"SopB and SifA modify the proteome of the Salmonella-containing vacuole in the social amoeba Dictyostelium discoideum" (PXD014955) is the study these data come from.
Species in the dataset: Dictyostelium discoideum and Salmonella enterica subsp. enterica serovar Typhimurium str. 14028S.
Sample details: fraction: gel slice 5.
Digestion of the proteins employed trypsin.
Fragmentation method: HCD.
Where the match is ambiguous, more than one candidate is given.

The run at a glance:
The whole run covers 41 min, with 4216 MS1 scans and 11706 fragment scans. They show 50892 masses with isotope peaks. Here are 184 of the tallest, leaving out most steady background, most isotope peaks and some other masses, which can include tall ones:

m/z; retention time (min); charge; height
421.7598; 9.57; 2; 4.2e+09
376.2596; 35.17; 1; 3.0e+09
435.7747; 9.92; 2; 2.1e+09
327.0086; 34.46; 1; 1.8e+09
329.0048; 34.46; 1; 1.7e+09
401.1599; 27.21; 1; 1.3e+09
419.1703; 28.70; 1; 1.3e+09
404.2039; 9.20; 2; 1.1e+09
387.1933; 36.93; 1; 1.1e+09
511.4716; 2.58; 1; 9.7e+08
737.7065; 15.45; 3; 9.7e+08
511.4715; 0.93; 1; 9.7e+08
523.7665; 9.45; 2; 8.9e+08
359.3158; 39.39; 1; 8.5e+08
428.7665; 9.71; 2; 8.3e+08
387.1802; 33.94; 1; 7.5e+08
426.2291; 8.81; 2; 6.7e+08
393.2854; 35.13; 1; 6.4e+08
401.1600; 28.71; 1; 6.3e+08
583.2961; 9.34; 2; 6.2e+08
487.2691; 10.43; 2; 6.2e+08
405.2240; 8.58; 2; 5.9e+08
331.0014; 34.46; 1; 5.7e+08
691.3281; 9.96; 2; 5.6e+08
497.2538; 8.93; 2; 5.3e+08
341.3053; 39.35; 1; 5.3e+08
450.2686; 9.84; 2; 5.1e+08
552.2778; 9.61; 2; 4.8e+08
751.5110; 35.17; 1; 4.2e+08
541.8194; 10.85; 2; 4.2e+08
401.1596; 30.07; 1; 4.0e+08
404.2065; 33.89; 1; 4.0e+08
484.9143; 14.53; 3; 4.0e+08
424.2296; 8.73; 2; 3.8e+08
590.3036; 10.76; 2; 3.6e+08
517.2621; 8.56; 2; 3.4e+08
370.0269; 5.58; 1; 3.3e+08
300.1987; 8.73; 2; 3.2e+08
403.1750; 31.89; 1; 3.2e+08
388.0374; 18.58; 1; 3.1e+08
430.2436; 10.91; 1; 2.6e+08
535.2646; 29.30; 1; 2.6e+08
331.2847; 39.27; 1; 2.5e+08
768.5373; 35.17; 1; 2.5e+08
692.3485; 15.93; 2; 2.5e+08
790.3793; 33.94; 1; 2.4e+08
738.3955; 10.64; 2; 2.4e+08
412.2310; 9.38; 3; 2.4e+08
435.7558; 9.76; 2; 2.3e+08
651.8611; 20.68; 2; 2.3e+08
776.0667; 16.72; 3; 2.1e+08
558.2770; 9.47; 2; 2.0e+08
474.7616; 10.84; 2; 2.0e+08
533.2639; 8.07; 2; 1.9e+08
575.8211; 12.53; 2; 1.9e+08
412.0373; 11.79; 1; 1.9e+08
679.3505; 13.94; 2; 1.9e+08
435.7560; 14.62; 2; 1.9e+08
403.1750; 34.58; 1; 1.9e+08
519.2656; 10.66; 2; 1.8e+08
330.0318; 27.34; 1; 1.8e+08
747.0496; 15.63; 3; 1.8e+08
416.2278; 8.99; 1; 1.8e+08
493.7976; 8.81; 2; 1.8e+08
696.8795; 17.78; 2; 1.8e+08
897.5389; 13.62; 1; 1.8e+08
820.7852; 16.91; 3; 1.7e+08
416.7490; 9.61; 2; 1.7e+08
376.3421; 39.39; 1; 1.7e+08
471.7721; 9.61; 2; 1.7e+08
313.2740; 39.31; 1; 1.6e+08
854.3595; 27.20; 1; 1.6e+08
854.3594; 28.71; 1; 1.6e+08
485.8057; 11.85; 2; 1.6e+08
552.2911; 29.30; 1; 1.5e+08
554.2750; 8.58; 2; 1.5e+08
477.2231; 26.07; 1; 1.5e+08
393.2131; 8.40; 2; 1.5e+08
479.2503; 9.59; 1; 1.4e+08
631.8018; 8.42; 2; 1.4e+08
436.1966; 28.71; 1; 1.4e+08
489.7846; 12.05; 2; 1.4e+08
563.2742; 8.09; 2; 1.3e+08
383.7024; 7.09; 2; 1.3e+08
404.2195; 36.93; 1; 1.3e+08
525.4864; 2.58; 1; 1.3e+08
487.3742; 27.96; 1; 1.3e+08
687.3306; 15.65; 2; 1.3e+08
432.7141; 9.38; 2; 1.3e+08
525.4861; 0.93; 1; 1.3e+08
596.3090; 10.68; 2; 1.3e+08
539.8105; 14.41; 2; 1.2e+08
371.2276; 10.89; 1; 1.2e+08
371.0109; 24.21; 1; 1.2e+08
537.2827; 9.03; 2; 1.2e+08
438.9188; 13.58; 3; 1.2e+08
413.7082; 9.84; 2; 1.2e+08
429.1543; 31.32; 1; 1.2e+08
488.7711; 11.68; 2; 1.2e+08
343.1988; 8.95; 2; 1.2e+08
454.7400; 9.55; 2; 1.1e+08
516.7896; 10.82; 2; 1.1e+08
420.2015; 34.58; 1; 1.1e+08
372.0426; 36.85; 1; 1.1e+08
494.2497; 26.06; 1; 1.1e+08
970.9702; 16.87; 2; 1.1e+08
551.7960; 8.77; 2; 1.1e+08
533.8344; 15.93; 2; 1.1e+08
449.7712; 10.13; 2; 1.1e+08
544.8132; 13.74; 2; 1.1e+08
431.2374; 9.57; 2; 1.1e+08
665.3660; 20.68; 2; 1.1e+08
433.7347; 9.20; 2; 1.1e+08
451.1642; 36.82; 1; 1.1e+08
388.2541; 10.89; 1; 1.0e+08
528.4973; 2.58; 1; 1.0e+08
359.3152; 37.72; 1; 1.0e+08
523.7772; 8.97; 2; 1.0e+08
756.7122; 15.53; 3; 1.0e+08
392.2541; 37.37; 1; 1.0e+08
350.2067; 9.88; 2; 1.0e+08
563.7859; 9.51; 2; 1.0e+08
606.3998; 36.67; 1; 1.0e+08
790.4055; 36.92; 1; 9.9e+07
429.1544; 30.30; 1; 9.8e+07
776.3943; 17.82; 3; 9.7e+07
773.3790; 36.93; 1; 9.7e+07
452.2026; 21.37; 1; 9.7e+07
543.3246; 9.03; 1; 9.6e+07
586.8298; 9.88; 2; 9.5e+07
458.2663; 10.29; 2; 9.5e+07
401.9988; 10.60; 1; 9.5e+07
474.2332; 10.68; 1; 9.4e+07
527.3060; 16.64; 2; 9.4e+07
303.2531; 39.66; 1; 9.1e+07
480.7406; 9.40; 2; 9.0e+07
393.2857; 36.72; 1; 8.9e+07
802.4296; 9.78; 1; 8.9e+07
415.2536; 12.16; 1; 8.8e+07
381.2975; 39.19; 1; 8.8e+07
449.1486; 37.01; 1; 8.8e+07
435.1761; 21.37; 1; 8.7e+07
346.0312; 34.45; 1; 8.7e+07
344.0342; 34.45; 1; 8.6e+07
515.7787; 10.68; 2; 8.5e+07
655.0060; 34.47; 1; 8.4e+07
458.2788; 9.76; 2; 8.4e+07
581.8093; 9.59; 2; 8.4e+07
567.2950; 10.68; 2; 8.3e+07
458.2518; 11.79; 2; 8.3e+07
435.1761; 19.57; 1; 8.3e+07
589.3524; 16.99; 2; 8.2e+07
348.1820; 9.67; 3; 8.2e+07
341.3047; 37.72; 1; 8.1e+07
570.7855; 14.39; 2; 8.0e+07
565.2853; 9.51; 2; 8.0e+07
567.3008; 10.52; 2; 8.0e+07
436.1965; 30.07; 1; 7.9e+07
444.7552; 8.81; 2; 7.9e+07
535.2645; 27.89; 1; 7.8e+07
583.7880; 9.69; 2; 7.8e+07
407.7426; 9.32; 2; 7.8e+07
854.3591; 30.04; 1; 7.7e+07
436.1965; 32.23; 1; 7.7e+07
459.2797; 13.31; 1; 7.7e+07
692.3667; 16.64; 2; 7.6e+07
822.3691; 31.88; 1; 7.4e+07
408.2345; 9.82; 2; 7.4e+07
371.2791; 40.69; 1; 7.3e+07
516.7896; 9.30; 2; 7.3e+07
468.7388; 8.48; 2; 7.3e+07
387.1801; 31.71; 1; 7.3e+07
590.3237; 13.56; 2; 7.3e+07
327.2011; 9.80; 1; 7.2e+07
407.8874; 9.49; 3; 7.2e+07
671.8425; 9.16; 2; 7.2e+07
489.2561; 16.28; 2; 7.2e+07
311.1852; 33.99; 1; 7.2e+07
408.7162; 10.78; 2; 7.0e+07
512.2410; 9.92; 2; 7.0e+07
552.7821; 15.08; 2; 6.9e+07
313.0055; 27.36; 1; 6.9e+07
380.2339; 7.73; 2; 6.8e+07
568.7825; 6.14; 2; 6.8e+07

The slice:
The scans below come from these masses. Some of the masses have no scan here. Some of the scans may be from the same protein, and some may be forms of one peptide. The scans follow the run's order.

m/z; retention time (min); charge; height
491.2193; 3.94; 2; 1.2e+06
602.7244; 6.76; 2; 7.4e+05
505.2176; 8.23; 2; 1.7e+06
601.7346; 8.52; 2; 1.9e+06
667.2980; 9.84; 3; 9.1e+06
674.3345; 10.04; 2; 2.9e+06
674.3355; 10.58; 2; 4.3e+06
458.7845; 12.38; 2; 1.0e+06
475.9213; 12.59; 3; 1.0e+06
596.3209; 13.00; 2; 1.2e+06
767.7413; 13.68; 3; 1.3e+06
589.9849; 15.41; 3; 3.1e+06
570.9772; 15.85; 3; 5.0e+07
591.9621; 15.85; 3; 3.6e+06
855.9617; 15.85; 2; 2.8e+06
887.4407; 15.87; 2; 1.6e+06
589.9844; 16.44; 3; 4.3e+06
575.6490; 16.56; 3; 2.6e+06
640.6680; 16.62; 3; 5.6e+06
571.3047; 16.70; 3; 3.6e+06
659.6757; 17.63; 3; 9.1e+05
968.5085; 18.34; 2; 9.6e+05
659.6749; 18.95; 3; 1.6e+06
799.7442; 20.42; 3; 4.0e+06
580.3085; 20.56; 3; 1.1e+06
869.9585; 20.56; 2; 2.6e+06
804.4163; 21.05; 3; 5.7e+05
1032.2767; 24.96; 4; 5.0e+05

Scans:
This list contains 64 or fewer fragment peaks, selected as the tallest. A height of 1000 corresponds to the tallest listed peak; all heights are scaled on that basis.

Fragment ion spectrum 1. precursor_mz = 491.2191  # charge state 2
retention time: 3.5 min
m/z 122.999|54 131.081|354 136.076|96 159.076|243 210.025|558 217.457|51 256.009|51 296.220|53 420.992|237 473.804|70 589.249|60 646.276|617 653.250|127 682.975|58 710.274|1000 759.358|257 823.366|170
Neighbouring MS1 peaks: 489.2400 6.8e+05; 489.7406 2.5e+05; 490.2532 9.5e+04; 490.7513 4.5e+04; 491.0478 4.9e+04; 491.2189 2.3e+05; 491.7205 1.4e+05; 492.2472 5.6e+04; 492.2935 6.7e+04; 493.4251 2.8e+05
Peptide call: SAIGDDM(ox)TR [90%]
Assigned peaks:
| m/z | ion |
|---|---|
| 710.274 | y6+ |
| 646.276 | y6-CH4SO+ |
| 131.081 | a2+ |
| 159.076 | b2+ |
| 823.366 | y7+ |
| 653.250 | y5+ |

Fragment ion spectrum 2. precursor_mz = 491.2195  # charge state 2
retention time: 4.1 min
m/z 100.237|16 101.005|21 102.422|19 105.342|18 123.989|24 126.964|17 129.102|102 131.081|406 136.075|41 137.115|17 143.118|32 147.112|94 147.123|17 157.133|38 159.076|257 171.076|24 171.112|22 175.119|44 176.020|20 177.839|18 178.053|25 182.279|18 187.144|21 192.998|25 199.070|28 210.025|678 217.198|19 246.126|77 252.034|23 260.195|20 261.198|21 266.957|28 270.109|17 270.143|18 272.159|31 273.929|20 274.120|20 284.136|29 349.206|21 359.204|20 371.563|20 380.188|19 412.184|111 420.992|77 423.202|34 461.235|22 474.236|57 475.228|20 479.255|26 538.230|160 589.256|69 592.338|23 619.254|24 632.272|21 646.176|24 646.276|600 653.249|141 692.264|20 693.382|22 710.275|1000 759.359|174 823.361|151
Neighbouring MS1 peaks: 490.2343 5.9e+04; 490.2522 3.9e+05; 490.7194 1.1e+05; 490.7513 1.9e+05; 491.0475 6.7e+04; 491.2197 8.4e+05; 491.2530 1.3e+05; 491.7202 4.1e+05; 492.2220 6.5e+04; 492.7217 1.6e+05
Same precursor as scan 1. Shared peaks include that scan's b2+, y5+, y6+ and y7+.
Peptide call: SAIGDDM(ox)TR [99%]
Assigned peaks:
| m/z | ion |
|---|---|
| 710.275 | y6+ |
| 646.276 | y6-CH4SO+ |
| 131.081 | a2+ |
| 159.076 | b2+ |
| 759.359 | y7-CH4SO+ |
| 538.230 | y4+ |
| 823.361 | y7+ |
| 653.249 | y5+ |
| 412.184 | y7++ |
| 589.256 | y5-CH4SO+ |
| 175.119 | y1+ |
| 423.202 | y3+ |
| 143.118 | IG-CO internal |
| 272.159 | b3+ |
| 171.112 | IG internal |
| 359.204 | y3-CH4SO+ |
| 692.264 | y6-H2O+ |
| 380.188 | y7-CH4SO++ |

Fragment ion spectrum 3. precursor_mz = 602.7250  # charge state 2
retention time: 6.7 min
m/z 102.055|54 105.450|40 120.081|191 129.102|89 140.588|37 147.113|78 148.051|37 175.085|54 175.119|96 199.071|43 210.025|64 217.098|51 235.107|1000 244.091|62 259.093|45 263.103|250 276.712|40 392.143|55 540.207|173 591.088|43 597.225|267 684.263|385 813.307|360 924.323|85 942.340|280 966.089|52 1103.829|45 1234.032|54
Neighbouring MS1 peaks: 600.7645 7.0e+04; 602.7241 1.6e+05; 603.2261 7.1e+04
Peptide call: DFEESGSM(diox)DR [85%]
Assigned peaks:
| m/z | ion |
|---|---|
| 235.107 | a2+ |
| 684.263 | y6+ |
| 813.307 | y7+ |
| 942.340 | y8+ |
| 597.225 | y5+ |
| 263.103 | b2+ |
| 120.081 | imm F |
| 540.207 | y4+ |
| 175.119 | y1+ |
| 924.323 | y8-H2O+ |
| 392.143 | b3+ |
| 102.055 | imm E |
| 259.093 | EE internal |

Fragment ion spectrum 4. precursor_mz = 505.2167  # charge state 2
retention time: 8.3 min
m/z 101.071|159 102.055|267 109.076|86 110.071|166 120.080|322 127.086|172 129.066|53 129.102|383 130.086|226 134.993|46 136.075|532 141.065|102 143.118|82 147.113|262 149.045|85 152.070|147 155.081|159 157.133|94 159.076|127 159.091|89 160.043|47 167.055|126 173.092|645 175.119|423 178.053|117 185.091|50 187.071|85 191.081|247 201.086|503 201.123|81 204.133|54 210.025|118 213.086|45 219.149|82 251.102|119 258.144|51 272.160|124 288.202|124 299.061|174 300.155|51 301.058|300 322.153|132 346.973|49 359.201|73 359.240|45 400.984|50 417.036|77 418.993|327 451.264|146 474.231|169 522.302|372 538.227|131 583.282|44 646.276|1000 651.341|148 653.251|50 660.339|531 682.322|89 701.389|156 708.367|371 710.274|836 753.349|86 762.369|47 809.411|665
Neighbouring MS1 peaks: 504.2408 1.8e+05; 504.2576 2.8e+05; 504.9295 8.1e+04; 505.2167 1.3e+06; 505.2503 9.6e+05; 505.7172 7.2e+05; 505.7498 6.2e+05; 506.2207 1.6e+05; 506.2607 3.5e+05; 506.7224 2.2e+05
Peptide call: (fo)-SAIGDDM(ox)TR [15%] / S(fo)AIGDDM(ox)TR [10%]
The site of the modification is ambiguous.
Assigned peaks for the first candidate:
| m/z | ion |
|---|---|
| 646.276 | y6-CH4SO+ |
| 710.274 | y6+ |
| 175.119 | y1+ |
| 474.231 | y4-CH4SO+ |
| 538.227 | y4+ |
| 159.076 | a2+ |
| 272.160 | a3+ |
| 187.071 | b2+ |
| 359.201 | y3-CH4SO+ |
| 300.155 | b3+ |
| 653.251 | y5+ |

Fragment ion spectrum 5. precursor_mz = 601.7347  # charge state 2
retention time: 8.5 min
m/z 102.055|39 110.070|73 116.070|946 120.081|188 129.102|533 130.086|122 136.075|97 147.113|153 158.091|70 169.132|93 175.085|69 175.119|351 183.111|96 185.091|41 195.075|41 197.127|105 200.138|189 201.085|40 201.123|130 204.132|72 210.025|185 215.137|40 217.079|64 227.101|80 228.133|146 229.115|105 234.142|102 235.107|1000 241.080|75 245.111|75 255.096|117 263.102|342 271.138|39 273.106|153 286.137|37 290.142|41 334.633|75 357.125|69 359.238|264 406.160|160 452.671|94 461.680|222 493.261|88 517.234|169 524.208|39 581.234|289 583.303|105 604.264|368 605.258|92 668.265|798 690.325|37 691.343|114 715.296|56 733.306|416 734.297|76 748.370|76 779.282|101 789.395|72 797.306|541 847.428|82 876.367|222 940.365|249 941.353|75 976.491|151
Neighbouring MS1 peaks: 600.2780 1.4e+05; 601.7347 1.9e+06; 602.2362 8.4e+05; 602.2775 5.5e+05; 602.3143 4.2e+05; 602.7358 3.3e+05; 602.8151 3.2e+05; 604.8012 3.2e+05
Against scan 3, the neutral mass is about 1.98 Da lighter. Shared peaks include scan 3's b2+ and y1+. Moved by the same mass: scan 3's y8+ to 940.365.
Peptide call: DFE(me)ESGSM(ox)DR [90%]
Assigned peaks:
| m/z | ion |
|---|---|
| 235.107 | a2+ |
| 668.265 | y6+ |
| 797.306 | y7+ |
| 733.306 | y7-CH4SO+ |
| 604.264 | y6-CH4SO+ |
| 175.119 | y1+ |
| 263.102 | b2+ |
| 581.234 | y5+ |
| 940.365 | y8+ |
| 461.680 | y8-H2O++ |
| 876.367 | y8-CH4SO+ |
| 120.081 | imm F |
| 517.234 | y5-CH4SO+ |
| 406.160 | b3+ |
| 334.633 | y6++ |
| 158.091 | y1-NH3+ |
| 290.142 | y2+ |
| 524.208 | y4+ |
| 102.055 | imm E |

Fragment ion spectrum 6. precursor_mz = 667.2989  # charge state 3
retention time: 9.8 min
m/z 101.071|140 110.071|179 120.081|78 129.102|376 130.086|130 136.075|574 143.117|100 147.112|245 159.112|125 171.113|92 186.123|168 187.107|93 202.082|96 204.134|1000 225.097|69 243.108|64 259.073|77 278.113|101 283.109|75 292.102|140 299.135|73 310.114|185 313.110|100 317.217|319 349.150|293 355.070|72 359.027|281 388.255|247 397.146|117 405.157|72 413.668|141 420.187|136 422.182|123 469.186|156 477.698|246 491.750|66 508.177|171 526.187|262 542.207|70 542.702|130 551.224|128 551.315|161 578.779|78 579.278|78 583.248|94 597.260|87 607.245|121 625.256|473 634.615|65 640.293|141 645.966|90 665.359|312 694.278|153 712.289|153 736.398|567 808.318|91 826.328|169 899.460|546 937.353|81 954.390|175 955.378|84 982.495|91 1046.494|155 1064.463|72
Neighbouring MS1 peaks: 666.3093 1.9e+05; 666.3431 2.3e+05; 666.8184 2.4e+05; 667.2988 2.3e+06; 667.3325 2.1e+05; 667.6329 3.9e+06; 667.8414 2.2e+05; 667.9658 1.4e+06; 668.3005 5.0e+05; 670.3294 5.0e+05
Peptide call: GDHSEVSNQM(ox)YANYAIGK [99%]
Assigned peaks:
| m/z | ion |
|---|---|
| 204.134 | y2+ |
| 136.075 | imm Y |
| 736.398 | y7+ |
| 899.460 | y8+ |
| 625.256 | b6+ |
| 129.102 | y1-H2O+ |
| 317.217 | y3+ |
| 665.359 | y6+ |
| 349.150 | YAN internal |
| 526.187 | b5+ |
| 388.255 | y4+ |
| 477.698 | b9++ |
| 147.112 | y1+ |
| 310.114 | b3+ |
| 110.071 | imm H |
| 954.390 | b9+ |
| 508.177 | b5-H2O+ |
| 826.328 | b8+ |
| 186.123 | y2-H2O+ |
| 551.315 | y5+ |
| 469.186 | b9-NH3++ |
| 1046.494 | y9+ |
| 694.278 | b7-H2O+ |
| 712.289 | b7+ |
| 413.668 | b8++ |
| 101.071 | imm Q |
| 292.102 | b3-H2O+ |
| 420.187 | ANYA internal |
| 130.086 | y1-NH3+ |
| 542.702 | b10-NH3++ |
| 159.112 | y3++ |
| 607.245 | b6-H2O+ |
| 397.146 | b4+ |
| 278.113 | NY internal |
| 143.117 | IG-CO internal |
| 202.082 | SN internal |
| 187.107 | y2-NH3+ |
| 171.113 | IG internal |
| 808.318 | b8-H2O+ |
| 982.495 | y9-CH4SO+ |
| 645.966 | p-CH4SO+++ |
| 597.260 | a6+ |
| 405.157 | b8-NH3++ |
| 542.207 | b10-H2O++ |
| 225.097 | HS internal |
| 243.108 | NQ internal |

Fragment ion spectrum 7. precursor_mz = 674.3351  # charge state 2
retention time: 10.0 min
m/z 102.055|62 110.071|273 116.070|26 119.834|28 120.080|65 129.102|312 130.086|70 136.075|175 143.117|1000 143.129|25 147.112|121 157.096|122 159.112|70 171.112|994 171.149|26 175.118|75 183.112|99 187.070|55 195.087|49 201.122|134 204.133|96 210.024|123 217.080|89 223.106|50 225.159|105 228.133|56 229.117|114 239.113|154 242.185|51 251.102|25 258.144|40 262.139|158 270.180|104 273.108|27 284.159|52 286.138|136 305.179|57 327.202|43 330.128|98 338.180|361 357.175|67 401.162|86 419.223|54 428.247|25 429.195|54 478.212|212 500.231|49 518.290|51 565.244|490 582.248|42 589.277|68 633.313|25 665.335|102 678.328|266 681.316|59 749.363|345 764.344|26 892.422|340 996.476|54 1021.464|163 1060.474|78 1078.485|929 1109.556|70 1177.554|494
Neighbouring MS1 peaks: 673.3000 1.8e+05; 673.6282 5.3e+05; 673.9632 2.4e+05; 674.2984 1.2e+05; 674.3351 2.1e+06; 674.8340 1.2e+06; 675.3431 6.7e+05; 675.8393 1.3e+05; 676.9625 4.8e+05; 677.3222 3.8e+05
Peptide call: AVVGEE(me)ALSSEDK [90%]
Assigned peaks:
| m/z | ion |
|---|---|
| 143.117 | a2+ |
| 171.112 | b2+ |
| 1078.485 | y10+ |
| 1177.554 | y11+ |
| 565.244 | y5+ |
| 749.363 | y7+ |
| 892.422 | y8+ |
| 129.102 | y1-H2O+ |
| 678.328 | y6+ |
| 478.212 | y4+ |
| 1021.464 | y9+ |
| 262.139 | y2+ |
| 286.138 | VGE internal |
| 201.122 | LS internal |
| 157.096 | VG internal |
| 147.112 | y1+ |
| 270.180 | b3+ |
| 183.112 | LS-H2O internal |
| 330.128 | GEE(me) internal |
| 217.080 | SE internal |
| 401.162 | GEE(me)A internal |
| 1060.474 | y10-H2O+ |
| 130.086 | y1-NH3+ |
| 589.277 | y11++ |
| 102.055 | imm E |
| 187.070 | GE internal |
| 429.195 | VGEE(me) internal |
| 242.185 | a3+ |
| 327.202 | b4+ |
| 273.108 | EE(me) internal |

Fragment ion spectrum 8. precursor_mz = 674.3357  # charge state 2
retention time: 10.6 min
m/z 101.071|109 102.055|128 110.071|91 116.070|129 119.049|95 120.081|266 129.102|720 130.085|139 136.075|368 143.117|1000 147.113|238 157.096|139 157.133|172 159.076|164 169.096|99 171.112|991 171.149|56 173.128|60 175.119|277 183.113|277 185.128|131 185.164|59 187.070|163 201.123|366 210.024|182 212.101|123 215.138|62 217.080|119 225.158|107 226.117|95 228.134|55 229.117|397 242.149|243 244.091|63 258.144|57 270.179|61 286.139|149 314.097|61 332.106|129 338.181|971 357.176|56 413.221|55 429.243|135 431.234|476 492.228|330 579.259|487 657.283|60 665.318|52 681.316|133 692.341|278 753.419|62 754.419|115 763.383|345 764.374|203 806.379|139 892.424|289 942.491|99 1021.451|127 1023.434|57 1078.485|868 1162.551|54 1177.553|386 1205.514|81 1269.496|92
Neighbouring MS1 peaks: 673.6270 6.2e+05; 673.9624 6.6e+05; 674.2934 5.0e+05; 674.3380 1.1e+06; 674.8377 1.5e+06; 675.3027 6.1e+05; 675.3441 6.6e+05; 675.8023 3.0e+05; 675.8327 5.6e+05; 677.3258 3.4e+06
Same precursor as scan 7. A modification may sit on another residue here, which would move the fragments between the two sites. The peaks in common include that scan's b2+, b3+, y1+, y8+, y9+, y10+ and y11+.
Peptide call: AVVGEEALSSE(me)DK [60%] / AVVGEEALSSED(me)K [30%]
The site of the modification is ambiguous.
Assigned peaks for the first candidate:
| m/z | ion |
|---|---|
| 143.117 | a2+ |
| 171.112 | b2+ |
| 1078.485 | y10+ |
| 129.102 | y1-H2O+ |
| 579.259 | y5+ |
| 1177.553 | y11+ |
| 763.383 | y7+ |
| 492.228 | y4+ |
| 892.424 | y8+ |
| 692.341 | y6+ |
| 147.113 | y1+ |
| 286.139 | VGE internal |
| 130.085 | y1-NH3+ |
| 102.055 | imm E |
| 1021.451 | y9+ |
| 270.179 | b3+ |
| 665.318 | p-H2O++ |

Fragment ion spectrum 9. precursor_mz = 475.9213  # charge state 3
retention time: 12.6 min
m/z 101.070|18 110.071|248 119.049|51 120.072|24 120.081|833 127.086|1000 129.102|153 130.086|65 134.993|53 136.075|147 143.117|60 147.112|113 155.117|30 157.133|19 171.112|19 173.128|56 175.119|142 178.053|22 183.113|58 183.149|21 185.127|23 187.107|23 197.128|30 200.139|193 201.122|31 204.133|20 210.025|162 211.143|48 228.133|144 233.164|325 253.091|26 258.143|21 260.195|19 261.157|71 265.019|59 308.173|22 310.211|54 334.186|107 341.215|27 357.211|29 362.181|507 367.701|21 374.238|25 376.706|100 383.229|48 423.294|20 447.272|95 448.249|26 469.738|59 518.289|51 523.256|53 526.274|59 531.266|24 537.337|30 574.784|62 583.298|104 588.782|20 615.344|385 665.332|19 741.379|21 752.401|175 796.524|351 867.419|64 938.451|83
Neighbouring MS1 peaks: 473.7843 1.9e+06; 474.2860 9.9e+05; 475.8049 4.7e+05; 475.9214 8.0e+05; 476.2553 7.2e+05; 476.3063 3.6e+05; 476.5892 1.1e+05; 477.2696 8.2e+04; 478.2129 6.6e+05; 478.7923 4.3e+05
Peptide call: FLNLADHPTIER [99%]
Assigned peaks:
| m/z | ion |
|---|---|
| 120.081 | imm F |
| 615.344 | y5+ |
| 233.164 | a2+ |
| 110.071 | imm H |
| 200.139 | LN-CO internal |
| 752.401 | y6+ |
| 228.133 | LN internal |
| 175.119 | y1+ |
| 583.298 | y10++ |
| 376.706 | y6++ |
| 938.451 | y8+ |
| 261.157 | b2+ |
| 867.419 | y7+ |
| 574.784 | y10-NH3++ |
| 469.738 | y8++ |
| 526.274 | y9++ |
| 518.289 | y4+ |
| 341.215 | LNL internal |
| 253.091 | DH internal |
| 185.127 | LA internal |
| 308.173 | y5++ |
| 367.701 | y6-H2O++ |
| 157.133 | LA-CO internal |

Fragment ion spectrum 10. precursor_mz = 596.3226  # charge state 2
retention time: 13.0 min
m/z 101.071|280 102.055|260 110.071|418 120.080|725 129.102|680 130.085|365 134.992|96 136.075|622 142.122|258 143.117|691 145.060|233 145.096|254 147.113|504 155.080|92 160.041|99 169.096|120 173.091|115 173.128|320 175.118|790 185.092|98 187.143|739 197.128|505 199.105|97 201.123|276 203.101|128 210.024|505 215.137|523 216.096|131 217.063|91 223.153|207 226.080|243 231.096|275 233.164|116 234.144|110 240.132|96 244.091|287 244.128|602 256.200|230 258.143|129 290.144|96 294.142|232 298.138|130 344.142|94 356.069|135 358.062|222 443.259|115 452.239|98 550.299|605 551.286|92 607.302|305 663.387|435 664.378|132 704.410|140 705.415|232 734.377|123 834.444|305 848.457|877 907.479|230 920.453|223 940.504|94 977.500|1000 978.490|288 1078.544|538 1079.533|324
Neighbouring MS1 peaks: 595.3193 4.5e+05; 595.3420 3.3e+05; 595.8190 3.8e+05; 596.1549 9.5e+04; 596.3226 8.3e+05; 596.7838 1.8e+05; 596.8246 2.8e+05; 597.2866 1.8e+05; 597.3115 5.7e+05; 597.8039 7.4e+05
Peptide call: ITEGQIFIDR [99%]
Assigned peaks:
| m/z | ion |
|---|---|
| 977.500 | y8+ |
| 848.457 | y7+ |
| 175.118 | y1+ |
| 187.143 | a2+ |
| 120.080 | imm F |
| 550.299 | y4+ |
| 1078.544 | y9+ |
| 215.137 | b2+ |
| 197.128 | b2-H2O+ |
| 663.387 | y5+ |
| 101.071 | imm Q |
| 102.055 | imm E |
| 290.144 | y2+ |

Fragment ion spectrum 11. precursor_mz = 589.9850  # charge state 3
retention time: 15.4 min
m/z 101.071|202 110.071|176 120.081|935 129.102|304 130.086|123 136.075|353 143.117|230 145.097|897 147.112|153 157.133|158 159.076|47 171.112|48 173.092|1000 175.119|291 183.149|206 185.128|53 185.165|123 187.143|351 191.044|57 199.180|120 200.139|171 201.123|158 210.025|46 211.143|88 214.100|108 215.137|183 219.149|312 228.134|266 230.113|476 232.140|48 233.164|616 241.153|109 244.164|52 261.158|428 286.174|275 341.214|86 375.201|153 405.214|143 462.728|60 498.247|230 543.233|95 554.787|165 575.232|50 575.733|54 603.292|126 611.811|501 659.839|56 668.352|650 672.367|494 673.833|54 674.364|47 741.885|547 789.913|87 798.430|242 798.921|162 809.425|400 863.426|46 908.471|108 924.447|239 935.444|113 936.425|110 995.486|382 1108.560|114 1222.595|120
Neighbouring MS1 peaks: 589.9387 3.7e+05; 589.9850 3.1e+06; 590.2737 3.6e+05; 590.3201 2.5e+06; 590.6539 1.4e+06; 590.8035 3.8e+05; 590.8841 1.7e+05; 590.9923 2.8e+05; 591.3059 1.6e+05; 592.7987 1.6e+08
Peptide call: TALFLNLADHPTIE(cam)R [70%]
Assigned peaks:
| m/z | ion |
|---|---|
| 173.092 | b2+ |
| 120.081 | imm F |
| 145.097 | a2+ |
| 668.352 | y11++ |
| 233.164 | LF-CO internal |
| 741.885 | y12++ |
| 611.811 | y10++ |
| 672.367 | y5+ |
| 261.158 | LF internal |
| 809.425 | y6+ |
| 995.486 | y8+ |
| 187.143 | TI-CO internal |
| 175.119 | y1+ |
| 286.174 | b3+ |
| 228.134 | LN internal |
| 798.430 | y13++ |
| 924.447 | y7+ |
| 498.247 | y8++ |
| 215.137 | TI internal |
| 110.071 | imm H |
| 200.139 | LN-CO internal |
| 554.787 | y9++ |
| 157.133 | AL-CO internal |
| 375.201 | FLN internal |
| 405.214 | y6++ |
| 603.292 | y10-NH3++ |
| 1222.595 | y10+ |
| 1108.560 | y9+ |
| 789.913 | y13-NH3++ |
| 341.214 | LNL internal |
| 462.728 | y7++ |
| 659.839 | y11-NH3++ |
| 185.128 | AL internal |

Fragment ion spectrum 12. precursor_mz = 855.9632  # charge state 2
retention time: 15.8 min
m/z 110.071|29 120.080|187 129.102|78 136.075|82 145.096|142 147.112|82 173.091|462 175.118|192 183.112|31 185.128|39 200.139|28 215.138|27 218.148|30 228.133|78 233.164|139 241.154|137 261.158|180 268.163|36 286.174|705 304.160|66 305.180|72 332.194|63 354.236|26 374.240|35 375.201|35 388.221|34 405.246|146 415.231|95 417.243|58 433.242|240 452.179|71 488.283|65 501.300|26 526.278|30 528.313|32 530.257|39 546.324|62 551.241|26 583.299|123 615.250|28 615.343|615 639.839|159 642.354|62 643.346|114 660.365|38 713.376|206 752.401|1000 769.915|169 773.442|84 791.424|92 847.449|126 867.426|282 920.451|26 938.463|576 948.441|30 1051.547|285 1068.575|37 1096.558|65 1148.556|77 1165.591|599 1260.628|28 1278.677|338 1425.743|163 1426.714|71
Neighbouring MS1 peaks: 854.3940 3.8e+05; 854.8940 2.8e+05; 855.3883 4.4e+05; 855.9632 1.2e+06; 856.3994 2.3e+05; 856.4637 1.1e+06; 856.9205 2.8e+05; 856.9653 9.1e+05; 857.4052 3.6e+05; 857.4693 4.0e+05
Against scan 9, this peptide measures about 285.17 Da heavier. The peaks in common include that scan's y1+, y5+, y6+, y7+, y8+, y9++ and y10++. Shifted by that mass: that scan's b2+ to 546.324 (b5+ here).
Peptide call: TALFLNLADHPTIER [99%]
Assigned peaks:
| m/z | ion |
|---|---|
| 752.401 | y6+ |
| 286.174 | b3+ |
| 615.343 | y5+ |
| 1165.591 | y10+ |
| 938.463 | y8+ |
| 173.091 | b2+ |
| 1278.677 | y11+ |
| 1051.547 | y9+ |
| 867.426 | y7+ |
| 433.242 | b4+ |
| 713.376 | y12++ |
| 175.118 | y1+ |
| 120.080 | imm F |
| 261.158 | LF internal |
| 769.915 | y13++ |
| 1425.743 | y12+ |
| 639.839 | y11++ |
| 405.246 | a4+ |
| 145.096 | a2+ |
| 233.164 | LF-CO internal |
| 847.449 | p-NH3++ |
| 583.299 | y10++ |
| 643.346 | b6-NH3+ |
| 415.231 | b4-H2O+ |
| 228.133 | LN internal |
| 1148.556 | y10-NH3+ |
| 304.160 | y2+ |
| 488.283 | LFLN internal |
| 332.194 | ALF internal |
| 642.354 | b6-H2O+ |
| 546.324 | b5+ |
| 417.243 | y3+ |
| 185.128 | AL internal |
| 660.365 | b6+ |
| 268.163 | b3-H2O+ |
| 375.201 | FLN internal |
| 374.240 | LFL internal |
| 528.313 | b5-H2O+ |
| 526.278 | y9++ |
| 110.071 | imm H |
| 200.139 | LN-CO internal |
| 215.138 | TI internal |
| 920.451 | y8-H2O+ |

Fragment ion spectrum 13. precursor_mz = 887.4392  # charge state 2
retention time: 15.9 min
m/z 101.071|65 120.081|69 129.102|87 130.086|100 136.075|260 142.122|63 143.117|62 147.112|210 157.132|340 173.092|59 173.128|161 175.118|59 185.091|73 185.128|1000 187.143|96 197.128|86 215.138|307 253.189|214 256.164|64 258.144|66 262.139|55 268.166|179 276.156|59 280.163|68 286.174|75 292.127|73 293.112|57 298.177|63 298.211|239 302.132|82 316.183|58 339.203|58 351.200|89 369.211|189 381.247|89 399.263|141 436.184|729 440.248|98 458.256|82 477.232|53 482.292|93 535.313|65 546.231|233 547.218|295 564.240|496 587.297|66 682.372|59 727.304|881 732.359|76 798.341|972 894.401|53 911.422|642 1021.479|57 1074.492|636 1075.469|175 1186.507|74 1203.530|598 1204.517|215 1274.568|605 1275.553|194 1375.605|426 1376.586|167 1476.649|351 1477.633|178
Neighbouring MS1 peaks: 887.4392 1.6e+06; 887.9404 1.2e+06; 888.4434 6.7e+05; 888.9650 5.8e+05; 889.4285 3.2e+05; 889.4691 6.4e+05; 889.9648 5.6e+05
Peptide call: LALTTAEYLAYQC(cam)EK [99%]
Assigned peaks:
| m/z | ion |
|---|---|
| 185.128 | b2+ |
| 798.341 | y6+ |
| 727.304 | y5+ |
| 436.184 | y3+ |
| 911.422 | y7+ |
| 1074.492 | y8+ |
| 1274.568 | y10+ |
| 1203.530 | y9+ |
| 564.240 | y4+ |
| 1375.605 | y11+ |
| 1476.649 | y12+ |
| 157.132 | a2+ |
| 215.138 | LT internal |
| 547.218 | y4-NH3+ |
| 136.075 | imm Y |
| 298.211 | b3+ |
| 546.231 | y4-H2O+ |
| 147.112 | y1+ |
| 268.166 | ALT-H2O internal |
| 399.263 | b4+ |
| 130.086 | y1-NH3+ |
| 187.143 | LT-CO internal |
| 482.292 | b5-H2O+ |
| 381.247 | b4-H2O+ |
| 129.102 | y1-H2O+ |
| 197.128 | LT-H2O internal |
| 302.132 | TAE internal |
| 286.174 | ALT internal |
| 1186.507 | y9-NH3+ |
| 292.127 | YQ internal |
| 258.144 | y2-H2O+ |
| 101.071 | imm Q |
| 298.177 | LTT-H2O internal |
| 682.372 | b7-H2O+ |
| 173.092 | TA internal |
| 276.156 | y2+ |
| 316.183 | LTT internal |
| 293.112 | EY internal |
| 894.401 | y7-NH3+ |
| 477.232 | AEYL internal |

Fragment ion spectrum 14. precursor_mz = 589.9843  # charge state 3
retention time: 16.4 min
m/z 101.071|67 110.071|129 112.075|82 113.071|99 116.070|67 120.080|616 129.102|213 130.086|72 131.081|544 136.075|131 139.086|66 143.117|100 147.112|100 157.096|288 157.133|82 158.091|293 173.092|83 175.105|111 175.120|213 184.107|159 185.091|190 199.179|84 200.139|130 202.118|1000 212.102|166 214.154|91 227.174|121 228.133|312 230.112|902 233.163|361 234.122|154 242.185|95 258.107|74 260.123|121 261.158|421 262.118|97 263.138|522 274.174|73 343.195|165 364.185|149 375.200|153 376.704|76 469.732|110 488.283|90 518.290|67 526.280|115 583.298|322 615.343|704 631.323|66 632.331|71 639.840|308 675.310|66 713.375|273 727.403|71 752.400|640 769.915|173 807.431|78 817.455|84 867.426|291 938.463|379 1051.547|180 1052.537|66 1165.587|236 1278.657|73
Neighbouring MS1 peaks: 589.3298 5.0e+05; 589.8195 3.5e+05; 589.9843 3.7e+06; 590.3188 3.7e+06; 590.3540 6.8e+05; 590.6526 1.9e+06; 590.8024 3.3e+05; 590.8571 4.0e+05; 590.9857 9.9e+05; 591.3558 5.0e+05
Compared with scan 12, this peptide measures about 57.02 Da heavier. The peaks in common include scan 12's y8+, y9+, y9++, y10+, y10++, y11++, y12++ and y13++. Moved by the same mass: that scan's b2+ to 230.112, b3+ to 343.195.
Peptide call: (cam)-TALFLNLADHPTIER [60%]
Assigned peaks:
| m/z | ion |
|---|---|
| 202.118 | a2+ |
| 230.112 | b2+ |
| 615.343 | y5+ |
| 752.400 | y6+ |
| 120.080 | imm F |
| 131.081 | a1+ |
| 261.158 | LF internal |
| 938.463 | y8+ |
| 233.163 | LF-CO internal |
| 583.298 | y10++ |
| 228.133 | LN internal |
| 639.840 | y11++ |
| 158.091 | y1-NH3+ |
| 867.426 | y7+ |
| 713.375 | y12++ |
| 1165.587 | y10+ |
| 175.120 | y1+ |
| 1051.547 | y9+ |
| 769.915 | y13++ |
| 212.102 | b2-H2O+ |
| 343.195 | b3+ |
| 375.200 | FLN internal |
| 200.139 | LN-CO internal |
| 110.071 | imm H |
| 526.280 | y9++ |
| 469.732 | y8++ |
| 488.283 | LFLN internal |
| 376.704 | y6++ |
| 518.290 | y4+ |
| 631.323 | y11-NH3++ |

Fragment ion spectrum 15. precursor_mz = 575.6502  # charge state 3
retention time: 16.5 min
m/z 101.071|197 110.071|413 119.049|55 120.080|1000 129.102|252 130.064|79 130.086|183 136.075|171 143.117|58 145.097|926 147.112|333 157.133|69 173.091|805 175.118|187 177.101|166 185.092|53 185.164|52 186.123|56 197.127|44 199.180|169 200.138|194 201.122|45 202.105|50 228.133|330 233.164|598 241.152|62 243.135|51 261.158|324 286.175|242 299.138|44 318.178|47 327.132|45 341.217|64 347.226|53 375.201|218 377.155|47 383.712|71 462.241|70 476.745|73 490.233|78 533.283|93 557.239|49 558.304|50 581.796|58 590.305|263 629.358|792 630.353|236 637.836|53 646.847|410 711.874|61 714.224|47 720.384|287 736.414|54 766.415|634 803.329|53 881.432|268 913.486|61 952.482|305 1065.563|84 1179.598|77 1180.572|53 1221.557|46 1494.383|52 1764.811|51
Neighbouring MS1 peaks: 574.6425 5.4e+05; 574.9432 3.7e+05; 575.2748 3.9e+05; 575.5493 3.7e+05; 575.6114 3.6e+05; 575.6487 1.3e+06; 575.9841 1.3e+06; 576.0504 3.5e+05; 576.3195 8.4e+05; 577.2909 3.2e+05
Relative to scan 12, the neutral mass is about 14.02 Da heavier. Shared peaks include scan 12's b2+, b3+ and y1+. Shifted by that mass: that scan's y2+ to 318.178, y5+ to 629.358, y6+ to 766.415, y7+ to 881.432, y8+ to 952.482.
Peptide call: TALFLNLADHPTIE(me)R [90%]
Assigned peaks:
| m/z | ion |
|---|---|
| 120.080 | imm F |
| 145.097 | a2+ |
| 173.091 | b2+ |
| 629.358 | y5+ |
| 766.415 | y6+ |
| 233.164 | LF-CO internal |
| 110.071 | imm H |
| 646.847 | y11++ |
| 228.133 | LN internal |
| 261.158 | LF internal |
| 952.482 | y8+ |
| 720.384 | y12++ |
| 881.432 | y7+ |
| 590.305 | y10++ |
| 286.175 | b3+ |
| 375.201 | y6-NH3++ |
| 200.138 | LN-CO internal |
| 175.118 | y1+ |
| 533.283 | y9++ |
| 1065.563 | y9+ |
| 1179.598 | y10+ |
| 476.745 | y8++ |
| 383.712 | y6++ |
| 341.217 | LNL internal |
| 711.874 | y12-NH3++ |
| 581.796 | y10-NH3++ |
| 637.836 | y11-H2O++ |
| 318.178 | y2+ |

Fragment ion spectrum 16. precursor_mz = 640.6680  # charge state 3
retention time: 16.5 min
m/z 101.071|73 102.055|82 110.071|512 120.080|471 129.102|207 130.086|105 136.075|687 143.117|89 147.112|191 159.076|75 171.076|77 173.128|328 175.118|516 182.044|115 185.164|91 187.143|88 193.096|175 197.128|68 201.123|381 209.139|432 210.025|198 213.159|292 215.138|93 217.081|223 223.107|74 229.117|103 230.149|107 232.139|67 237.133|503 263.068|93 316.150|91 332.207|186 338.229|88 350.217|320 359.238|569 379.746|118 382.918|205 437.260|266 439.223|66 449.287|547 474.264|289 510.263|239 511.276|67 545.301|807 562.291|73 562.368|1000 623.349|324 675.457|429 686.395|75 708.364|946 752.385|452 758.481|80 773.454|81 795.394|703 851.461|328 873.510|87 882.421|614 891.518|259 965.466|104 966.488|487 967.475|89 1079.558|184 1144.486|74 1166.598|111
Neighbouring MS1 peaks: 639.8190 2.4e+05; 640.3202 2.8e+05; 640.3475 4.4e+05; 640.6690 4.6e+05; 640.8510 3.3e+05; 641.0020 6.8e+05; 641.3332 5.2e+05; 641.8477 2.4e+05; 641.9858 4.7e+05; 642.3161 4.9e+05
Peptide call: HVLVLLTDM(ox)SSYADALR [99%]
Assigned peaks:
| m/z | ion |
|---|---|
| 562.368 | b5+ |
| 708.364 | y6+ |
| 545.301 | y5+ |
| 795.394 | y7+ |
| 136.075 | imm Y |
| 882.421 | y8+ |
| 359.238 | y3+ |
| 449.287 | b4+ |
| 175.118 | y1+ |
| 110.071 | imm H |
| 237.133 | b2+ |
| 209.139 | a2+ |
| 675.457 | b6+ |
| 350.217 | b3+ |
| 213.159 | VL internal |
| 474.264 | y4+ |
| 437.260 | b8-H2O++ |
| 891.518 | b8+ |
| 217.081 | TD internal |
| 332.207 | b3-H2O+ |
| 379.746 | b7-H2O++ |
| 965.466 | y9-CH4SO+ |
| 263.068 | DM(ox) internal |
| 215.138 | LT internal |
| 185.164 | VL-CO internal |
| 187.143 | LT-CO internal |
| 338.229 | b6++ |
| 873.510 | b8-H2O+ |
| 758.481 | b7-H2O+ |
| 1144.486 | y10+ |
| 197.128 | LT-H2O internal |

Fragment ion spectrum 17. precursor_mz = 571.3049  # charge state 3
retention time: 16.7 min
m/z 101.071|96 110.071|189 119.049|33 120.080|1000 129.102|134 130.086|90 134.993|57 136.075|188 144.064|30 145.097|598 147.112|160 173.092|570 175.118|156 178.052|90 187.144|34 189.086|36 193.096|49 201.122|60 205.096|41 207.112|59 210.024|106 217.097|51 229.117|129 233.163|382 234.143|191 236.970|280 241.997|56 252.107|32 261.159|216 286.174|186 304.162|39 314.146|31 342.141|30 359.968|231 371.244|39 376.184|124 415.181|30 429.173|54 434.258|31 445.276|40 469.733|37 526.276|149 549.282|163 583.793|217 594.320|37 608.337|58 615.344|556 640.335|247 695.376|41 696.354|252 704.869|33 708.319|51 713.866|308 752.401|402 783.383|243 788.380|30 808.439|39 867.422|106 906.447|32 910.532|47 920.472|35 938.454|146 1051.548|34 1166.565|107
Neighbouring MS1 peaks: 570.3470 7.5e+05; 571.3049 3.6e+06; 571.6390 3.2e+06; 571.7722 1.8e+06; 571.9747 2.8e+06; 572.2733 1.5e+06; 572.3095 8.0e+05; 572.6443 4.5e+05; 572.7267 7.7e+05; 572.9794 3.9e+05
Relative to scan 12, this peptide measures about 0.98 Da heavier. Shared peaks include that scan's y1+, y2+, y5+, y6+, y7+, y8+, y9+ and y9++. Moved by the same mass, divided by the ion's charge: that scan's y10+ to 1166.565, y10++ to 583.793, y11++ to 640.335, y12++ to 713.866.
Peptide call: TALFLN(deam)LADHPTIER [99%]
Assigned peaks:
| m/z | ion |
|---|---|
| 120.080 | imm F |
| 145.097 | a2+ |
| 173.092 | b2+ |
| 615.344 | y5+ |
| 752.401 | y6+ |
| 233.163 | LF-CO internal |
| 713.866 | y12++ |
| 696.354 | b13-NH3++ |
| 640.335 | y11++ |
| 583.793 | y10++ |
| 261.159 | LF internal |
| 110.071 | imm H |
| 286.174 | b3+ |
| 549.282 | b10++ |
| 175.118 | y1+ |
| 526.276 | y9++ |
| 938.454 | y8+ |
| 229.117 | LN(deam) internal |
| 376.184 | FLN(deam) internal |
| 1166.565 | y10+ |
| 867.422 | y7+ |
| 201.122 | LN(deam)-CO internal |
| 445.276 | ALFL internal |
| 304.162 | y2+ |
| 469.733 | y8++ |
| 920.472 | y8-H2O+ |
| 1051.548 | y9+ |
| 704.869 | b13++ |
| 415.181 | N(deam)LAD internal |

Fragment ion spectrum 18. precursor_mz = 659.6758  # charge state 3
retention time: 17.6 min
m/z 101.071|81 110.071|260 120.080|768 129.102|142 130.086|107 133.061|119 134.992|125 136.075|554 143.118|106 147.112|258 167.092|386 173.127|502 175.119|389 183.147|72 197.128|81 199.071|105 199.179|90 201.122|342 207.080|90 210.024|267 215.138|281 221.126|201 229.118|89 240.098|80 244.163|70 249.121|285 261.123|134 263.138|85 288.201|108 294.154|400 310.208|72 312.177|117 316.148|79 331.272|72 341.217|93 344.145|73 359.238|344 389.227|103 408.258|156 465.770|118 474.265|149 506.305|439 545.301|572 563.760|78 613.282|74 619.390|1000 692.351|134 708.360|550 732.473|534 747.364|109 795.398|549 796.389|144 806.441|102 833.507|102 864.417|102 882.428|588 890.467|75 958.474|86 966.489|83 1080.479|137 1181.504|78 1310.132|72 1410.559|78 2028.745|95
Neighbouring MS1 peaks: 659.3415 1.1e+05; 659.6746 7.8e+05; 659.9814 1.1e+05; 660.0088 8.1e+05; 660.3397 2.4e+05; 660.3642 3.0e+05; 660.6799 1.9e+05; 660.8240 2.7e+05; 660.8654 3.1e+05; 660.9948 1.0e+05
Peptide call: H(cam)VLVLLTDM(ox)SSYADALR [40%] / (cam)-HVLVLLTDM(ox)SSYADALR [35%]
The site of the modification is ambiguous.
Assigned peaks for the first candidate:
| m/z | ion |
|---|---|
| 619.390 | b5+ |
| 882.428 | y8+ |
| 545.301 | y5+ |
| 136.075 | imm Y |
| 708.360 | y6+ |
| 795.398 | y7+ |
| 732.473 | b6+ |
| 506.305 | b4+ |
| 294.154 | b2+ |
| 175.119 | y1+ |
| 167.092 | a1+ |
| 359.238 | y3+ |
| 215.138 | LT internal |
| 110.071 | imm H |
| 408.258 | b7-H2O++ |
| 474.265 | y4+ |
| 465.770 | b8-H2O++ |
| 288.201 | y2+ |
| 389.227 | b3-H2O+ |
| 864.417 | y8-H2O+ |
| 197.128 | LT-H2O internal |

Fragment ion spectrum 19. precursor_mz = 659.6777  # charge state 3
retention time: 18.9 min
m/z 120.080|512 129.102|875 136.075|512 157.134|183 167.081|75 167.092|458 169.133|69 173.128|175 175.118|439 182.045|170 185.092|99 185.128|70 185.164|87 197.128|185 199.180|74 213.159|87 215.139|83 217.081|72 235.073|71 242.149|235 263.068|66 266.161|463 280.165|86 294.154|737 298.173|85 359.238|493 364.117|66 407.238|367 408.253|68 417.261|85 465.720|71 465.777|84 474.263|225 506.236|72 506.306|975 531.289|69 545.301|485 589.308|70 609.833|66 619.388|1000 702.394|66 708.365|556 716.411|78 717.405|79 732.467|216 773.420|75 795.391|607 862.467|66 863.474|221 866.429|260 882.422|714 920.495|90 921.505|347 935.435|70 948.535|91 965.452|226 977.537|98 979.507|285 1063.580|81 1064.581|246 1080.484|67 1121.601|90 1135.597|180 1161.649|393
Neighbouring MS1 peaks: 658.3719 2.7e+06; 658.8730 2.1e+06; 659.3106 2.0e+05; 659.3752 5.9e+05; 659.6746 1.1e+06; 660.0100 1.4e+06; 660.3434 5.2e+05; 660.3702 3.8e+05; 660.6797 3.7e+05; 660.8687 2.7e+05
Peptide call: (cam)-HVLVLLTDM(ox)SSYADALR [40%] / H(cam)VLVLLTDM(ox)SSYADALR [35%]
The site of the modification is ambiguous.
Assigned peaks for the first candidate:
| m/z | ion |
|---|---|
| 619.388 | b5+ |
| 506.306 | b4+ |
| 294.154 | b2+ |
| 882.422 | y8+ |
| 795.391 | y7+ |
| 708.365 | y6+ |
| 136.075 | imm Y |
| 359.238 | y3+ |
| 545.301 | y5+ |
| 266.161 | a2+ |
| 167.092 | a1+ |
| 175.118 | y1+ |
| 407.238 | b3+ |
| 474.263 | y4+ |
| 732.467 | b6+ |
| 197.128 | LT-H2O internal |
| 157.134 | AL-CO internal |
| 948.535 | b8+ |
| 213.159 | VL internal |
| 185.164 | VL-CO internal |
| 417.261 | b7++ |
| 465.777 | b8-H2O++ |
| 215.139 | LT internal |
| 217.081 | TD internal |
| 506.236 | y9-H2O++ |
| 235.073 | M(ox)S internal |
| 185.128 | AL internal |
| 408.253 | b7-H2O++ |
| 1080.484 | y10-CH4SO+ |
| 263.068 | DM(ox) internal |
| 364.117 | TDM(ox) internal |

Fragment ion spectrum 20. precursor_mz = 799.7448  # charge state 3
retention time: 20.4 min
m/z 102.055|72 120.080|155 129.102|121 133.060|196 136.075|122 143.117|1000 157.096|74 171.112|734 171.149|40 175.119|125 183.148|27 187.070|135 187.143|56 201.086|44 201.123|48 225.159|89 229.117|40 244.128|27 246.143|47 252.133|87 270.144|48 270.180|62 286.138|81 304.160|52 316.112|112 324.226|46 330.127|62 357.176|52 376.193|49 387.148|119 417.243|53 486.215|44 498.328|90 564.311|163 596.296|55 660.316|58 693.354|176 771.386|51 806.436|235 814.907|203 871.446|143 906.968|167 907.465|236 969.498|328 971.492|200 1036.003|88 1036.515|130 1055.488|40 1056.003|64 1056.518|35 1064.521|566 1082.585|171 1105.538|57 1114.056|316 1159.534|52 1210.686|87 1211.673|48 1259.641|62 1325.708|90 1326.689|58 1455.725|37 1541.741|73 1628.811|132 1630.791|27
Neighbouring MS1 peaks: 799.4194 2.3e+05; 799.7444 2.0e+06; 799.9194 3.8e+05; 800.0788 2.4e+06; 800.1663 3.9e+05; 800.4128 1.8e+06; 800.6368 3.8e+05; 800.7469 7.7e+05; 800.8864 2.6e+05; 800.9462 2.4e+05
Relative to scan 7, the neutral mass is about 1049.56 Da heavier. Shared peaks include scan 7's b2+ and b3+. Shifted by that mass, divided by the ion's charge: scan 7's y11++ to 1114.056 (y19++ here).
Peptide call: AVVGEEALSSEDKLYLEFLER [99%]
Assigned peaks:
| m/z | ion |
|---|---|
| 143.117 | a2+ |
| 171.112 | b2+ |
| 1064.521 | y18++ |
| 969.498 | y7+ |
| 1114.056 | y19++ |
| 907.465 | y15++ isotope |
| 806.436 | y6+ |
| 814.907 | y13++ |
| 971.492 | y16++ |
| 693.354 | y5+ |
| 1082.585 | y8+ |
| 906.968 | y15++ |
| 564.311 | y4+ |
| 120.080 | imm F |
| 871.446 | y14++ |
| 187.070 | GE internal |
| 1628.811 | y13+ |
| 175.119 | y1+ |
| 136.075 | imm Y |
| 129.102 | VG-CO internal |
| 387.148 | GEEA internal |
| 316.112 | GEE internal |
| 1325.708 | y10+ |
| 1036.003 | y17++ |
| 1210.686 | y9+ |
| 286.138 | VGE internal |
| 157.096 | VG internal |
| 102.055 | imm E |
| 1056.003 | y18-NH3++ |
| 330.127 | EEA internal |
| 270.180 | b3+ |
| 1105.538 | y19-NH3++ |
| 417.243 | y3+ |
| 304.160 | y2+ |
| 771.386 | y12++ |
| 201.123 | LS internal |
| 201.086 | EA internal |
| 244.128 | DK internal |

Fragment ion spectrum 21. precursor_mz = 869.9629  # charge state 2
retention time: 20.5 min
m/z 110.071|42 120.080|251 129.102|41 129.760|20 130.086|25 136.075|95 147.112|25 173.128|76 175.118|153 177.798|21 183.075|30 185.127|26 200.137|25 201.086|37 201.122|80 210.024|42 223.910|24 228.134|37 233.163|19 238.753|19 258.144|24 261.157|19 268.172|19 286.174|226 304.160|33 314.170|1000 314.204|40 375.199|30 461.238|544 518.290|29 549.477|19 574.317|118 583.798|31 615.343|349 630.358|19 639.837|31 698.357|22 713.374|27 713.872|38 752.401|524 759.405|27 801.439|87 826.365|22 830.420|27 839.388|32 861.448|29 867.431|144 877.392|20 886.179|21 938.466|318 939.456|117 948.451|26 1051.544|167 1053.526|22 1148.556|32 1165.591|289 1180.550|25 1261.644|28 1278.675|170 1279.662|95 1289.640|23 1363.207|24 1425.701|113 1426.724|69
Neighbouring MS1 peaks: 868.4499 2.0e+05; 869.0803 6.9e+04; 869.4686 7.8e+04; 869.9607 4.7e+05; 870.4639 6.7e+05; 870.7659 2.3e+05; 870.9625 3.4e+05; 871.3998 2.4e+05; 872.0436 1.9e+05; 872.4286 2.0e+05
Relative to scan 12, this peptide measures about 28.00 Da heavier. The peaks in common include scan 12's y6+, y7+, y8+, y9+, y10+, y11+, y11++ and y12++. Shifted by that mass: scan 12's b2+ to 201.086, b3+ to 314.170, b4+ to 461.238, b5+ to 574.317.
Peptide call: (fo)-TALFLNLADHPTIER [90%]
Assigned peaks:
| m/z | ion |
|---|---|
| 314.170 | b3+ |
| 461.238 | b4+ |
| 752.401 | y6+ |
| 615.343 | y5+ |
| 938.466 | y8+ |
| 1165.591 | y10+ |
| 120.080 | imm F |
| 286.174 | a3+ |
| 1278.675 | y11+ |
| 1051.544 | y9+ |
| 175.118 | y1+ |
| 867.431 | y7+ |
| 574.317 | b5+ |
| 801.439 | b7+ |
| 110.071 | imm H |
| 713.872 | y12++ isotope |
| 201.086 | b2+ |
| 228.134 | LN internal |
| 304.160 | y2+ |
| 1148.556 | y10-NH3+ |
| 639.837 | y11++ |
| 183.075 | b2-H2O+ |
| 375.199 | FLN internal |
| 518.290 | y4+ |
| 861.448 | p-NH3++ |
| 1261.644 | y11-NH3+ |
| 713.374 | y12++ |
| 185.127 | AL internal |
| 200.137 | LN-CO internal |
| 233.163 | LF-CO internal |
| 261.157 | LF internal |

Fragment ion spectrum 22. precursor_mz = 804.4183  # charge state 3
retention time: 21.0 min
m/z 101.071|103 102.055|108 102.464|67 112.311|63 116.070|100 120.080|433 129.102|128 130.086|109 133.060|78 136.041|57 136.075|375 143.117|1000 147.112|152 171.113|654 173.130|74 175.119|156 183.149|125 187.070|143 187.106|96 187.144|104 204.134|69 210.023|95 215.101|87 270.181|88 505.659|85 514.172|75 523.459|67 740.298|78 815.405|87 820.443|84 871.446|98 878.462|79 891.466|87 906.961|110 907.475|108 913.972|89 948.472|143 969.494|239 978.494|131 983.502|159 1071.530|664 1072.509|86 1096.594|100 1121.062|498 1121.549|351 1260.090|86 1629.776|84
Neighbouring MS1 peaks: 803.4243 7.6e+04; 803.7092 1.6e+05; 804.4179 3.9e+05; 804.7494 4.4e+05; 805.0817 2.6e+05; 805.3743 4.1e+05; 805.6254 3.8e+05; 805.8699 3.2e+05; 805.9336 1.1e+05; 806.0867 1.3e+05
Peptide call: AVVGEEALSSEDKLYLEFLE(me)R [45%] / AVVGEEALSSEDKLYLE(me)FLER [40%]
The site of the modification is ambiguous.
Assigned peaks for the first candidate:
| m/z | ion |
|---|---|
| 143.117 | a2+ |
| 1071.530 | y18++ |
| 171.113 | b2+ |
| 1121.062 | y19++ |
| 120.080 | imm F |
| 136.075 | imm Y |
| 969.494 | y16-H2O++ |
| 983.502 | y7+ |
| 175.119 | y1+ |
| 187.070 | GE internal |
| 978.494 | y16++ |
| 102.055 | imm E |
| 1096.594 | y8+ |
| 913.972 | y15++ |
| 270.181 | b3+ |
| 1072.509 | b11+ |
| 820.443 | y6+ |
| 878.462 | y14++ |

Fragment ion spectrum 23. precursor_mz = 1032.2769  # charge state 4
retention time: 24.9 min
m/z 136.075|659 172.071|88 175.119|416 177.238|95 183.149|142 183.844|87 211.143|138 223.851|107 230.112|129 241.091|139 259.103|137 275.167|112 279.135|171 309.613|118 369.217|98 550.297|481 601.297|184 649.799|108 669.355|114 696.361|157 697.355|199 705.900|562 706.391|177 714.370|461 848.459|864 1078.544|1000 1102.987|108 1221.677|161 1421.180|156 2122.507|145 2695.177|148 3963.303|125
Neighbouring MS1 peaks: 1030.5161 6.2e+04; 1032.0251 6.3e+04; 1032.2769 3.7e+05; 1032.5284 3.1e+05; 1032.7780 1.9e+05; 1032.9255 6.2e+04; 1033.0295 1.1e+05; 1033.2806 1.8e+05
Peptide call: NGSITQIPILTM(ox)PNDDITHPIPDLTGYITEGQIFIDR picked at isotope +1 [55%]
Assigned peaks:
| m/z | ion |
|---|---|
| 1078.544 | y9+ |
| 848.459 | y7+ |
| 136.075 | imm Y |
| 550.297 | y4+ |
| 714.370 | b7+ |
| 175.119 | y1+ |
| 697.355 | b7-NH3+ |
| 601.297 | b6+ |
| 1221.677 | b12-CH4SO+ |
| 696.361 | b7-H2O+ |
| 183.149 | IP-CO internal |
| 241.091 | b3-H2O+ |
| 211.143 | IP internal |
| 259.103 | b3+ |
| 230.112 | TQ internal |
| 172.071 | b2+ |

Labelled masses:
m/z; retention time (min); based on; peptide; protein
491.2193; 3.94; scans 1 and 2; SAIGDDM(ox)TR; vatB
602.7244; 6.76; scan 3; DFEESGSM(diox)DR; vatB
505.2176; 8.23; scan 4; (fo)-SAIGDDM(ox)TR (only a guess); vatB, if the peptide is right
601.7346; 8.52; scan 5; DFE(me)ESGSM(ox)DR; vatB
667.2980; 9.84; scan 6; GDHSEVSNQM(ox)YANYAIGK; vatB
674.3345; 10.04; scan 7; AVVGEE(me)ALSSEDK; vatB
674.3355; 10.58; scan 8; AVVGEEALSSE(me)DK (site uncertain); vatB
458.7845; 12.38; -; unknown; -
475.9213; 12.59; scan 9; FLNLADHPTIER; vatB
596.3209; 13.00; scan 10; ITEGQIFIDR; vatB
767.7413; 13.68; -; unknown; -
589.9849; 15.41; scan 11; TALFLNLADHPTIE(cam)R (uncertain); vatB, if the peptide is right
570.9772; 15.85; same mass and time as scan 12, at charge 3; TALFLNLADHPTIER; vatB
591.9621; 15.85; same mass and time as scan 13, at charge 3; LALTTAEYLAYQC(cam)EK; vatB
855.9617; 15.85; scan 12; TALFLNLADHPTIER; vatB
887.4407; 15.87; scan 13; LALTTAEYLAYQC(cam)EK; vatB
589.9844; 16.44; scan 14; (cam)-TALFLNLADHPTIER (uncertain); vatB, if the peptide is right
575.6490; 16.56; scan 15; TALFLNLADHPTIE(me)R; vatB
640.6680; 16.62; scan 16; HVLVLLTDM(ox)SSYADALR; vatB
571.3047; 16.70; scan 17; TALFLN(deam)LADHPTIER; vatB
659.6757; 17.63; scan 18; H(cam)VLVLLTDM(ox)SSYADALR (only a guess); vatB, if the peptide is right
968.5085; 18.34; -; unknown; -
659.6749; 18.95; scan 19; (cam)-HVLVLLTDM(ox)SSYADALR (only a guess); vatB, if the peptide is right
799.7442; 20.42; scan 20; AVVGEEALSSEDKLYLEFLER; vatB
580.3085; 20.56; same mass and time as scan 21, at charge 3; (fo)-TALFLNLADHPTIER; vatB
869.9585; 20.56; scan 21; (fo)-TALFLNLADHPTIER; vatB
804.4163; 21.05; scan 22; AVVGEEALSSEDKLYLEFLE(me)R (site uncertain); vatB
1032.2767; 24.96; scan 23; NGSITQIPILTM(ox)PNDDITHPIPDLTGYITEGQIFIDR picked at isotope +1 (uncertain); vatB, if the peptide is right

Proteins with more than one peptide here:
- Scans 1, 2, 3, 5, 6, 7, 8, 9, 10, 12, 13, 15, 16, 17, 20, 21 and 22: 10 peptides of V-type proton ATPase subunit B (vatB, Q76NU1). These scans cover residues 224-248, 254-285, 349-358, 381-407 and 414-434 of its 493 residues. Scans 4, 11, 14, 18, 19 and 23 may belong here too.